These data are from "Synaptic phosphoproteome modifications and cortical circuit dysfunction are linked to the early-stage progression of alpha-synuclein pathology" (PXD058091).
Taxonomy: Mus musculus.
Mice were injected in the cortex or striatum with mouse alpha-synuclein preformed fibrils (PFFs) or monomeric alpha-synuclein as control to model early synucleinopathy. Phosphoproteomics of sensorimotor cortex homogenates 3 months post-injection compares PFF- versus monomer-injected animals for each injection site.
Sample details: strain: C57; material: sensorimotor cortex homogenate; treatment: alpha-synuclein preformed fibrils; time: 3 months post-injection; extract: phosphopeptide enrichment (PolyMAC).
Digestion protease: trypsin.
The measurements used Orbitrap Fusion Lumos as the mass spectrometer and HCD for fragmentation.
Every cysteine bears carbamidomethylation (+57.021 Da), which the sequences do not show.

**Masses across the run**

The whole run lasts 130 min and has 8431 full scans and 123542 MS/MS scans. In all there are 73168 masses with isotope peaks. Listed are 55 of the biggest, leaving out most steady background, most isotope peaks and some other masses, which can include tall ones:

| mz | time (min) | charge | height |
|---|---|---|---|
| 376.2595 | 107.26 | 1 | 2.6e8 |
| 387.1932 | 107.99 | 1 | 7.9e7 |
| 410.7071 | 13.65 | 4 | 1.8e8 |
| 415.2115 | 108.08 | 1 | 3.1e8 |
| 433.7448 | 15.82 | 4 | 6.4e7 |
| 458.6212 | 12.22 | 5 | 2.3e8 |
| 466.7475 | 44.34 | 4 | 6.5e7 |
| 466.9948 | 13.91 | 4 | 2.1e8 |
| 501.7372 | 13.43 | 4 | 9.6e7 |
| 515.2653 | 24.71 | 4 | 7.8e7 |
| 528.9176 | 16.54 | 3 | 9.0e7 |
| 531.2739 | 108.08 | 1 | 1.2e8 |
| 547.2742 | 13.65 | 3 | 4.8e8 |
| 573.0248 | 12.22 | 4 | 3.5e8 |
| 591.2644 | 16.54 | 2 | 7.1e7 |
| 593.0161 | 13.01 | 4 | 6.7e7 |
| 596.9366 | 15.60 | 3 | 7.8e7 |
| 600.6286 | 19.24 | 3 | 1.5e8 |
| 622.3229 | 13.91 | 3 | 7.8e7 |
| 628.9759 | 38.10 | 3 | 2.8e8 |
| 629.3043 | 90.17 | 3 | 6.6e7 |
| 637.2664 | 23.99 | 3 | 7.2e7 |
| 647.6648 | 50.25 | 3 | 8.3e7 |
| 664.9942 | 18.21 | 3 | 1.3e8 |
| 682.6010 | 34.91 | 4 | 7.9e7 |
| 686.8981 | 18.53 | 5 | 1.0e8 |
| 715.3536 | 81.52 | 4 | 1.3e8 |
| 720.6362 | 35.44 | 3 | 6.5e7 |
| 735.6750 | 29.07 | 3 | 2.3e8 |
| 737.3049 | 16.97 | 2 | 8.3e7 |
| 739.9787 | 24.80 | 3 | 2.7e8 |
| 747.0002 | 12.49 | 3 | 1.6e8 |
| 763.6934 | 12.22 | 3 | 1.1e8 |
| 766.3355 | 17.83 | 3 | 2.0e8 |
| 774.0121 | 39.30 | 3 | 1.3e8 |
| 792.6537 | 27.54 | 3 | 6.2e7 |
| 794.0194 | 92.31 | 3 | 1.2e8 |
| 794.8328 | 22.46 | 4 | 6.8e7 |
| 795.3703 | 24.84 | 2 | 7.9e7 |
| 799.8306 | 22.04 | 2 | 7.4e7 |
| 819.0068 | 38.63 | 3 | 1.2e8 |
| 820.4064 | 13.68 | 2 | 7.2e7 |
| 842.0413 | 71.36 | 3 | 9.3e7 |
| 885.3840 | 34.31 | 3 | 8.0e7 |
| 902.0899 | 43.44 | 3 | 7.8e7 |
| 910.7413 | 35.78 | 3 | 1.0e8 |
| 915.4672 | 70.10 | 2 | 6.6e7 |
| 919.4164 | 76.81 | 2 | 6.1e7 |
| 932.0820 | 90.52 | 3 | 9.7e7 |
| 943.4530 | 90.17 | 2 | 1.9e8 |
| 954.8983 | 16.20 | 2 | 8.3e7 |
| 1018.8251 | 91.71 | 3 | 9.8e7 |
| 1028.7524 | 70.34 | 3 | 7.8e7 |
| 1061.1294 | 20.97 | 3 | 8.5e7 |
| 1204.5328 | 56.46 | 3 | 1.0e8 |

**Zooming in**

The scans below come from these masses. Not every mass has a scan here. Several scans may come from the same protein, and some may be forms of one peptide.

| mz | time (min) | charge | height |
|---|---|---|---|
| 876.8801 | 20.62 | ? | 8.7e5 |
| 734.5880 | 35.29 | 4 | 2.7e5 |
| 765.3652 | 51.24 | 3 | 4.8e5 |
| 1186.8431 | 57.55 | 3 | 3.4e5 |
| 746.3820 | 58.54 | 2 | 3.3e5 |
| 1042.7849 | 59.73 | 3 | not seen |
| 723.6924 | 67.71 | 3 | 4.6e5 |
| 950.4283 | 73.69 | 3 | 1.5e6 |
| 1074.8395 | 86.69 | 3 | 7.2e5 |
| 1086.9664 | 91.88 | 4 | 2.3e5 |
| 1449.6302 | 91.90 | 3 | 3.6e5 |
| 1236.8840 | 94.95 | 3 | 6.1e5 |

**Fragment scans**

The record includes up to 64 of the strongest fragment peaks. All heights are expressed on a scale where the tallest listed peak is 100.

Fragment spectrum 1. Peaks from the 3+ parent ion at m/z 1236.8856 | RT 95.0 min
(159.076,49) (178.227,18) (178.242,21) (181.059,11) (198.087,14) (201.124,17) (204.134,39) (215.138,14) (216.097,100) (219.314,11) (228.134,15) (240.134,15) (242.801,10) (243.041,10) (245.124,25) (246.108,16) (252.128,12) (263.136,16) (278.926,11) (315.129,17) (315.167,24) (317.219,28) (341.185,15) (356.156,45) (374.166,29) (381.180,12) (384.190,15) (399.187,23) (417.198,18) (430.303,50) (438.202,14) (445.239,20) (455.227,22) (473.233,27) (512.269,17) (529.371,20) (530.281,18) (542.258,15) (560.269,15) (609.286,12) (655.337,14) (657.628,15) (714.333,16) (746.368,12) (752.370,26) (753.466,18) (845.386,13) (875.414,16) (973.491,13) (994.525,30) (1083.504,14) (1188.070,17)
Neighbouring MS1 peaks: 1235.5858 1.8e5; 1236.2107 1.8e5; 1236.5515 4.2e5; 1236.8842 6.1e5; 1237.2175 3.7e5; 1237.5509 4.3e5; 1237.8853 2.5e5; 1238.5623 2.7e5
Peak assignments: y2 +GK = 204.134, y3 +L = 317.219, y4 +L = 430.303, y5 +V = 529.371, y7 +SH = 753.466, b2 +SA = 159.076, b3 +S = 246.108, b4 +Q = 374.166, b5 +V = 473.233, b6 +S = 560.269, y10-H3PO4 = 994.525, b4-H2O = 356.156, b5-H2O = 455.227, b6-H2O = 542.258, b7-H2O = 655.337, a5 = 445.239, internal SQV = 315.167, internal SLDT = 417.198
Assignment: SASQVSLDTLS[+79.9663]LDSMVLEEQAESDGS[+79.9663]DSHVLLGK at M+1
ID confidence: outside chance, 20%
Other candidates: SASQVSLDTLSLDSMVLEEQAES[+79.9663]DGS[+79.9663]DSHVLLGK at M+1, outside chance, 20%; SASQVSLDTLSLDS[+79.9663]MVLEEQAESDGS[+79.9663]DSHVLLGK at M+1, outside chance, 15%; SASQVSLDT[+79.9663]LSLDSMVLEEQAESDGS[+79.9663]DSHVLLGK at M+1, outside chance, 10%; something else, outside chance, 35%

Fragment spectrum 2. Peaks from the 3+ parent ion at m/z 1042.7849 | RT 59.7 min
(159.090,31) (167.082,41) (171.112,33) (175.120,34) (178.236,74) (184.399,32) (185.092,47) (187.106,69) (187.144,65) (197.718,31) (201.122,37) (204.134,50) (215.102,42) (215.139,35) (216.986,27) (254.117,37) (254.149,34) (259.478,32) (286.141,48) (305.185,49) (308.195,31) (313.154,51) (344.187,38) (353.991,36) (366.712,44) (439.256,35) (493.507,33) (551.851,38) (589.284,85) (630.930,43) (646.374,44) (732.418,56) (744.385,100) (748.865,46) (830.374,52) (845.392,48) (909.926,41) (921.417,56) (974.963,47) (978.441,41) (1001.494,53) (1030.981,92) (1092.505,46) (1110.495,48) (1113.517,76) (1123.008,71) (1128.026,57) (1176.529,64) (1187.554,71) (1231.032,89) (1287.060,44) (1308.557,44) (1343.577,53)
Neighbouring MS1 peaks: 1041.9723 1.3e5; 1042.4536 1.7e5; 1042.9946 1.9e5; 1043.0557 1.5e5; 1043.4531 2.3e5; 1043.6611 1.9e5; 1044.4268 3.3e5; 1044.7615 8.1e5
Peak assignments: y1 +R = 175.120, y7 = 732.418, y7 2+ = 366.712, y11 2+ = 589.284, y17 2+ = 845.392, y18 2+ +E = 909.926, y20 2+ +LE = 1030.981, b2 +DV = 215.102, b3 +A = 286.141, y22-H3PO4 2+ = 1123.008, y23-H3PO4 2+ = 1187.554, y24-H3PO4 2+ = 1231.032, y26-H3PO4 2+ = 1343.577, a2 = 187.106, W immonium = 159.090
Assignment: DVAGPQSES[+79.9663]DLEESGPAAEWSGDGSGSLRR
ID confidence: favoured, 80%
Other candidates: DVAGPQS[+79.9663]ESDLEESGPAAEWSGDGSGSLRR, outside chance, 10%

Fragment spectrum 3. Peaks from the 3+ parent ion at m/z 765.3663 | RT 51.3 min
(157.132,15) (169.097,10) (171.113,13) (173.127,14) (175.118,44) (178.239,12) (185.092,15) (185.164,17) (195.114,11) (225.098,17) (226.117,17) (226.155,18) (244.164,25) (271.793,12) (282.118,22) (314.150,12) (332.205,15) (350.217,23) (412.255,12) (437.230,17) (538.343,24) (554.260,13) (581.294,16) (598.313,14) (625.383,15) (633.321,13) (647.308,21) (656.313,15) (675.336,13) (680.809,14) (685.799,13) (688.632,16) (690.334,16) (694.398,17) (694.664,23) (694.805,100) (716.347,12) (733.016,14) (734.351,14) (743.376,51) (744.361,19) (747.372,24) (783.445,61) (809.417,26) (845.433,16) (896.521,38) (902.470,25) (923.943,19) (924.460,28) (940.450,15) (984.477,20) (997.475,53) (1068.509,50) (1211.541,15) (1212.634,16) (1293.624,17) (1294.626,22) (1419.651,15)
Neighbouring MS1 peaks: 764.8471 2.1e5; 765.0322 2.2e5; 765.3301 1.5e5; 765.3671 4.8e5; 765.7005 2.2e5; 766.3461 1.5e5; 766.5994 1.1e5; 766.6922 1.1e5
Peak assignments: y1 +R = 175.118, y5 = 581.294, y6 +L = 694.398, y7 +D = 809.417, y8 +M = 940.450, y9 +G = 997.475, y10 +A = 1068.509, y12 +PQ = 1293.624, y12 2+ = 647.308, b3 +LVH = 350.217, y14-H3PO4 = 1419.651, b3-H2O = 332.205, b10-H3PO4 = 902.470, a2 = 185.164, internal HSG = 282.118, y12 isotope = 1294.626
Assignment: LVHSGPGKGS[+79.9663]PQAGMDLSFATR at M+1
ID confidence: favoured, 75%
Other candidates: LVHS[+79.9663]GPGKGSPQAGMDLSFATR at M+1, outside chance, 15%

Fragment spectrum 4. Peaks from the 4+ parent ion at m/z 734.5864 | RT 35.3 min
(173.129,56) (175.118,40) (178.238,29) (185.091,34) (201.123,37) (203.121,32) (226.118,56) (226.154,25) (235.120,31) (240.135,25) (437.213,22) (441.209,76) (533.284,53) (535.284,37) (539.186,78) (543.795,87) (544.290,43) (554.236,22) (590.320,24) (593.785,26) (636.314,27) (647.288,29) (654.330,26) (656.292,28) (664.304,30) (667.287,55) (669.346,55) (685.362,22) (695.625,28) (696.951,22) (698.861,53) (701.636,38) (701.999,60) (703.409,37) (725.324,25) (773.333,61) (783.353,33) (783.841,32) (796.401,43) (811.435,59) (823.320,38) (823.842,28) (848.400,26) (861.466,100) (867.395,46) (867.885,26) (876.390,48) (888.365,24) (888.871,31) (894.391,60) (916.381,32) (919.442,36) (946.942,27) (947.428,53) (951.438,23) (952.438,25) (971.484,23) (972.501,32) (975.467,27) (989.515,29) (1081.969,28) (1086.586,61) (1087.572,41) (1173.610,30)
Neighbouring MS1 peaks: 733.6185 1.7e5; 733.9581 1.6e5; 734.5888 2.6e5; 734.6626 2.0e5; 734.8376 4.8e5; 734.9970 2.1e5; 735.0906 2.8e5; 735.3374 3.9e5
Peak assignments: y6 = 703.409, y8 +SA = 861.466, y9 +Q = 989.515, y10 +P = 1086.586, y10 2+ = 543.795, y11 +S = 1173.610, b4 = 539.186, y9-NH3 = 972.501, y10-NH3 2+ = 535.284, b2-NH3 = 240.135, b4-H3PO4 = 441.209, b14-H3PO4 2+ = 783.353, b14-H2O 2+ = 823.320, b16-H3PO4 2+ = 876.390, b16-H2O 2+ = 916.381
Assignment: KQS[+79.9663]DPHSMDRDGQTVSPQSATNLEVK
ID confidence: favoured, 65%
Other candidates: KQSDPHS[+79.9663]MDRDGQTVSPQSATNLEVK, outside chance, 15%; KQSDPHSMDRDGQT[+79.9663]VSPQSATNLEVK, outside chance, 5%

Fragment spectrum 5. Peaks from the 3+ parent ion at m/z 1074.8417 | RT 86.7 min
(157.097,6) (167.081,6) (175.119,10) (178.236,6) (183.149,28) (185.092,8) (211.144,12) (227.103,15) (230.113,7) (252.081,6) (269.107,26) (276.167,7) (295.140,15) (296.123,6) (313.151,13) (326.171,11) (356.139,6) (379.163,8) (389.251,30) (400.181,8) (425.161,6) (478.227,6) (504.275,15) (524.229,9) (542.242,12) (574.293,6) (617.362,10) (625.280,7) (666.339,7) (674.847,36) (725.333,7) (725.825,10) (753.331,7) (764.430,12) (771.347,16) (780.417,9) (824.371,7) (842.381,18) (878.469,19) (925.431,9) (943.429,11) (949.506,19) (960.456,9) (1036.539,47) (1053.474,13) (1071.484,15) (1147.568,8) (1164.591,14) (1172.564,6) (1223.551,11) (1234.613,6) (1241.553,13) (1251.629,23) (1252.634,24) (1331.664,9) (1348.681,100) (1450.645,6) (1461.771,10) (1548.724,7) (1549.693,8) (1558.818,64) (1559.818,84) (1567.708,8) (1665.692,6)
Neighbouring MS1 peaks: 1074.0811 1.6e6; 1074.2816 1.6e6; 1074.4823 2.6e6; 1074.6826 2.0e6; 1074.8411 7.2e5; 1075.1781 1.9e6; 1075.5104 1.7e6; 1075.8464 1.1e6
Peak assignments: y1 +R = 175.119, y2 +T = 276.167, y3 +I = 389.251, y4 +D = 504.275, y5 +L = 617.362, y6 +F = 764.430, y7 +N = 878.469, y8 +A = 949.506, y9 +S = 1036.539, y10 +Q = 1164.591, y11 +S = 1251.629, y12 +P = 1348.681, y12 2+ = 674.847, y13 +L = 1461.771, y14 +P = 1558.818, b2 +MH = 269.107, b3 +S = 356.139, b5 +SV = 542.242, b7 +TQ = 771.347, b8 +A = 842.381, b9 +T = 943.429, b10 +Q = 1071.484, y10-NH3 = 1147.568, y10-NH3 2+ = 574.293, y11-NH3 = 1234.613, y12-NH3 = 1331.664, y12-NH3 2+ = 666.339, b4-H2O = 425.161, b5-H2O = 524.229, b6-H2O = 625.280, b7-H2O = 753.331, b8-H2O = 824.371, b9-H2O = 925.431, b10-H2O = 1053.474, b12-H3PO4 = 1241.553, internal PS-CO = 157.097, internal PS-H2O = 167.081, internal PL-CO = 183.149, internal PS = 185.092, internal PL = 211.144, internal PE = 227.103, internal TQ = 230.113, internal PSQ-H2O = 295.140, internal PSQ = 313.151, internal PEV = 326.171, internal PSQS = 400.181, y11 isotope = 1252.634, y14 isotope = 1559.818
Assignment: MHSSVTQATQTS[+79.9663]PEVPLPSQSANFLDITR
ID confidence: probable, 85%
Other candidates: MHSSVTQATQT[+79.9663]SPEVPLPSQSANFLDITR, outside chance, 10%

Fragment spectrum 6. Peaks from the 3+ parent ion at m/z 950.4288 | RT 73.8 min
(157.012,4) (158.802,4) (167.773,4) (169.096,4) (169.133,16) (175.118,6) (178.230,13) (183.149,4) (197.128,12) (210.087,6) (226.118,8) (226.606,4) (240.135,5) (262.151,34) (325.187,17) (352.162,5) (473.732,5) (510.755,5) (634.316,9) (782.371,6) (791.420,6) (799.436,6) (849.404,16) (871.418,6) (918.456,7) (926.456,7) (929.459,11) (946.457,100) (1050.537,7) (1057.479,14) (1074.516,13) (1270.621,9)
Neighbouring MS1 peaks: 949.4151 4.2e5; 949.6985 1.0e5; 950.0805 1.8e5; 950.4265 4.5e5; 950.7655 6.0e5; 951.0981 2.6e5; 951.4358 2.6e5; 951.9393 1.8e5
Peak assignments: y1 +R = 175.118, y2 +S = 262.151, y6 = 634.316, y9 +GGT = 849.404, y10 +P = 946.457, y10 2+ = 473.732, y11 +Q = 1074.516, internal PV-CO = 169.133, internal PV = 197.128, internal QP = 226.118, internal PVQ = 325.187
Assignment: AS[+79.9663]SLNFLNKS[+79.9663]VEEPVQPGGTGLSDSR
ID confidence: outside chance, 35%
Other candidates: ASS[+79.9663]LNFLNKS[+79.9663]VEEPVQPGGTGLSDSR, outside chance, 30%; AS[+79.9663]S[+79.9663]LNFLNKSVEEPVQPGGTGLSDSR, outside chance, 25%

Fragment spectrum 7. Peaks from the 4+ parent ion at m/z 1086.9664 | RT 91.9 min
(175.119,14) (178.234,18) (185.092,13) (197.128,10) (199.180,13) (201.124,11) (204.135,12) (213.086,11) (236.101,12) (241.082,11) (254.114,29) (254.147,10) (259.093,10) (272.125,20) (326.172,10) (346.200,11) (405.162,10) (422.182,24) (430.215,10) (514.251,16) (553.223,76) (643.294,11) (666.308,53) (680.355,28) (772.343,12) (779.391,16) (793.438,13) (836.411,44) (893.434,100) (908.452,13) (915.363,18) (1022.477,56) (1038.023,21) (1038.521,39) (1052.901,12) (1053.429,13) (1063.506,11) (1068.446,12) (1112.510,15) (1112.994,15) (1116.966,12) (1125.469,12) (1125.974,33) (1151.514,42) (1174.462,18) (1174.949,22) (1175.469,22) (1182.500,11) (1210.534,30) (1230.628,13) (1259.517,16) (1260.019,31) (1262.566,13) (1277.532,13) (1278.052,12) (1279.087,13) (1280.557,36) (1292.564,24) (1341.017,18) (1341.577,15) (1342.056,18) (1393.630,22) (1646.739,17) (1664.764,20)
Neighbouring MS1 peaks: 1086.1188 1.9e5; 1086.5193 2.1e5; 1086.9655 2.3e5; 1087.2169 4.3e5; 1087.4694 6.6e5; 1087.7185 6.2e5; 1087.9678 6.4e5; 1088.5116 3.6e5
Peak assignments: y1 +R = 175.119, y3 +CS = 422.182, y4 +M = 553.223, y5 +I = 666.308, y6 +L = 779.391, y7 +G = 836.411, y8 +G = 893.434, y9 +E = 1022.477, y10 +E = 1151.514, y11 +E = 1280.557, y15 = 1664.764, b4 = 430.215, b6 +LH = 680.355, b7 +I = 793.438, b15 2+ = 915.363, b19 2+ = 1174.462, b21 2+ +LG = 1259.517, y15-H2O = 1646.739, y20-NH3 2+ = 1112.510, b19-H3PO4 2+ = 1125.469, b21-H3PO4 2+ = 1210.534, internal PS = 185.092, internal SL = 201.124, internal EE-H2O = 241.082, internal PSS-H2O = 254.114, internal EE = 259.093, internal PSS = 272.125, internal IMC = 405.162, internal PSSLE = 514.251, internal PSSLEE = 643.294, b21 2+ isotope = 1260.019
Assignment: LNAMLHIDS[+79.9663]DEEDHEFQQDLGYPSSLEEEGGLIMCSR
ID confidence: secure, 99%

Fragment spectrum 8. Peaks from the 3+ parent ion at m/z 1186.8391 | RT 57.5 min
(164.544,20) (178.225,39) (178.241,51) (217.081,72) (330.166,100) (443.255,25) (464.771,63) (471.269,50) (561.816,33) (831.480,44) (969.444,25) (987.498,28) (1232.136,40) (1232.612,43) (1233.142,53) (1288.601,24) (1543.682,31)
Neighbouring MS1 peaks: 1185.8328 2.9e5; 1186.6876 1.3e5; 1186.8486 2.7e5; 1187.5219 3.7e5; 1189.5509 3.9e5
Peak assignments: y8 = 987.498, y11 +ADD = 1288.601, b2 +SE = 217.081, b3 +L = 330.166, b4 +I = 443.255, y14-H3PO4 = 1543.682
Assignment: SELIVDVQEEKDTDAEDGS[+79.9663]EADDERPAWNSK at M+1
ID confidence: uncertain, 50%
Other candidates: SELIVDVQEEKDT[+79.9663]DAEDGSEADDERPAWNSK at M+1, outside chance, 5%; something else, uncertain, 45%

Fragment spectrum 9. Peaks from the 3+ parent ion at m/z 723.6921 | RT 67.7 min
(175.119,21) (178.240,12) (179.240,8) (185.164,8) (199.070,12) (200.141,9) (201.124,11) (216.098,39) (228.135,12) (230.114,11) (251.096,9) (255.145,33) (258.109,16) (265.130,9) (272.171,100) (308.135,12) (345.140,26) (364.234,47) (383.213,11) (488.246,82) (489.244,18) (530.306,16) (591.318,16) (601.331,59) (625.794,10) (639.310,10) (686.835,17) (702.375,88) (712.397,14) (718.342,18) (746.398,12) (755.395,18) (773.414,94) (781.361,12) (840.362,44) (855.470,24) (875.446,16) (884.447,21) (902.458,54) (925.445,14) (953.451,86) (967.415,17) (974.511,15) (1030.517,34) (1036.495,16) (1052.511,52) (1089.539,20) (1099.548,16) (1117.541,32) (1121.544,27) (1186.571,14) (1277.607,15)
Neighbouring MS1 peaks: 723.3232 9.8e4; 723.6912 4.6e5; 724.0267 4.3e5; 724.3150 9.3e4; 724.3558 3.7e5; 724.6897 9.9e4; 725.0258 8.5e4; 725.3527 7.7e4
Peak assignments: y1 +R = 175.119, y2 +P = 272.171, y4 +SE = 488.246, y5 +L = 601.331, y6 +T = 702.375, y7 +A = 773.414, y8 +E = 902.458, y9 +Q = 1030.517, y10 +S = 1117.541, b3 +LLH = 364.234, b7 = 840.362, b8 +L = 953.451, b9 +V = 1052.511, y2-NH3 = 255.145, y8-H2O = 884.447, y10-H2O = 1099.548, b5-H3PO4 = 530.306, b8-H3PO4 = 855.470, b10-H2O = 1121.544, b11-NH3 2+ = 625.794, internal LS = 201.124, internal SQ = 216.098, internal QE-CO = 230.114, internal QE = 258.109, internal SQE = 345.140
Assignment: LLHPS[+79.9663]PDLVSQEATLSEPR
ID confidence: secure, 99%

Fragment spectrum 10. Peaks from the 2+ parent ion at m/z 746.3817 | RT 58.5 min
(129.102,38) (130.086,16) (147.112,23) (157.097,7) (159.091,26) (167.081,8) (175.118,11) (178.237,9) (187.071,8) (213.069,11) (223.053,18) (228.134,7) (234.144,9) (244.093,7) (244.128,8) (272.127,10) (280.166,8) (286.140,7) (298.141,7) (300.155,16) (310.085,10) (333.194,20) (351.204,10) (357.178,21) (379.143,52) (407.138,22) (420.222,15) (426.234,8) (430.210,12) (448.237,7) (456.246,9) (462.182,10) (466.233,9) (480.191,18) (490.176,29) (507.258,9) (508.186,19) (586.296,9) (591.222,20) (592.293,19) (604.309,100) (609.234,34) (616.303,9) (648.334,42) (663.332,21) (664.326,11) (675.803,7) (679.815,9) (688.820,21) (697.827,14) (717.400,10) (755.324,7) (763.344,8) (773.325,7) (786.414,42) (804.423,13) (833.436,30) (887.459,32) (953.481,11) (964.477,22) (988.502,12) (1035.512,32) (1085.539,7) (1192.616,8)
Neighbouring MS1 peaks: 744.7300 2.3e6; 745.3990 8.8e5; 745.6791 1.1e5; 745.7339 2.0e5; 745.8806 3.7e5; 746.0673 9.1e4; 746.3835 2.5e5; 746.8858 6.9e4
Peak assignments: y1 +K = 147.112, y2 +S = 234.144, y4 +DV = 448.237, y6 +GS = 592.293, y7 +A = 663.332, y9 +GI = 833.436, y10 +M = 964.477, y11 +A = 1035.512, b2 +AD = 187.071, b3 +I = 300.155, b4 +G = 357.178, b5 +V = 456.246, y1-H2O = 129.102, y1-NH3 = 130.086, internal GVA = 228.134, internal DIG = 286.140
Assignment: ADIGVAMGIAGSDVSK at M+1
ID confidence: probable, 90%

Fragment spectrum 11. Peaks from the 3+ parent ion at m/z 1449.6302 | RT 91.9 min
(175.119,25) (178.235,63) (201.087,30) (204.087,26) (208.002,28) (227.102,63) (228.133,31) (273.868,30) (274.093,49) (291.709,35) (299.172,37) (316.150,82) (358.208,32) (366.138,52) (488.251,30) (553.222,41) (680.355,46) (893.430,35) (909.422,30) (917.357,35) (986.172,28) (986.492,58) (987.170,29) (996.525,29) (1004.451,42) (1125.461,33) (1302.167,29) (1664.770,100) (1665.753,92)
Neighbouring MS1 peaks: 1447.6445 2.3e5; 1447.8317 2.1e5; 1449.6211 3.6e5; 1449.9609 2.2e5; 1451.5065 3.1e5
Peak assignments: y1 +R = 175.119, y4 +MCS = 553.222, y8 = 893.430, y15 = 1664.770, b2 +LN = 228.133, b3 +A = 299.172, b6 +MLH = 680.355, y9-H2O = 1004.451, b19-H3PO4 2+ = 1125.461
Assignment: LNAMLHIDS[+79.9663]DEEDHEFQQDLGYPSSLEEEGGLIMCSR at M+2
ID confidence: uncertain, 50%
Other candidates: LNAMLHIDSDEEDHEFQQDLGY[+79.9663]PSSLEEEGGLIMCSR at M+2, outside chance, 10%; something else, uncertain, 40%

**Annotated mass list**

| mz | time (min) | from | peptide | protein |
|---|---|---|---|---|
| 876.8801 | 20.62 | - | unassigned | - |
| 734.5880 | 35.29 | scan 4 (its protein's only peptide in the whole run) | KQS[+79.9663]DPHSMDRDGQTVSPQSATNLEVK (site uncertain) | Slc4a8 (rests on one peptide) |
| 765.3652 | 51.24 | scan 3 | LVHSGPGKGS[+79.9663]PQAGMDLSFATR at M+1 (site uncertain) | Sntb1 |
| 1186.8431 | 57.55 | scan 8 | SELIVDVQEEKDTDAEDGS[+79.9663]EADDERPAWNSK at M+1 (uncertain) | Slc6a15, if the peptide is right |
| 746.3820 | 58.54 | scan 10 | ADIGVAMGIAGSDVSK at M+1 | Atp1a3 |
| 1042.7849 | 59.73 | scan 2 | DVAGPQSES[+79.9663]DLEESGPAAEWSGDGSGSLRR (site uncertain) | Klc2 |
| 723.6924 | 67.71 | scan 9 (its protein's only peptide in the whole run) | LLHPS[+79.9663]PDLVSQEATLSEPR | Cmip (rests on one peptide) |
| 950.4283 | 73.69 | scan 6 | AS[+79.9663]SLNFLNKS[+79.9663]VEEPVQPGGTGLSDSR (site uncertain) | Klc2 |
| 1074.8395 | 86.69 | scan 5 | MHSSVTQATQTS[+79.9663]PEVPLPSQSANFLDITR (site uncertain) | Bltp3b |
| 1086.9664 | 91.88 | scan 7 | LNAMLHIDS[+79.9663]DEEDHEFQQDLGYPSSLEEEGGLIMCSR | Hecw2 |
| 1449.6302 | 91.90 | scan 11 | LNAMLHIDS[+79.9663]DEEDHEFQQDLGYPSSLEEEGGLIMCSR at M+2 (only a guess) | Hecw2, if the peptide is right |
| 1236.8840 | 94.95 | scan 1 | SASQVSLDTLS[+79.9663]LDSMVLEEQAESDGS[+79.9663]DSHVLLGK at M+1 (only a guess) | Bltp3b, if the peptide is right |

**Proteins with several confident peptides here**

- Scans 2 and 6: 2 peptides of Kinesin light chain (Klc2, Q91YS4). These scans cover residues 510-539 and 577-602 of its 619 residues.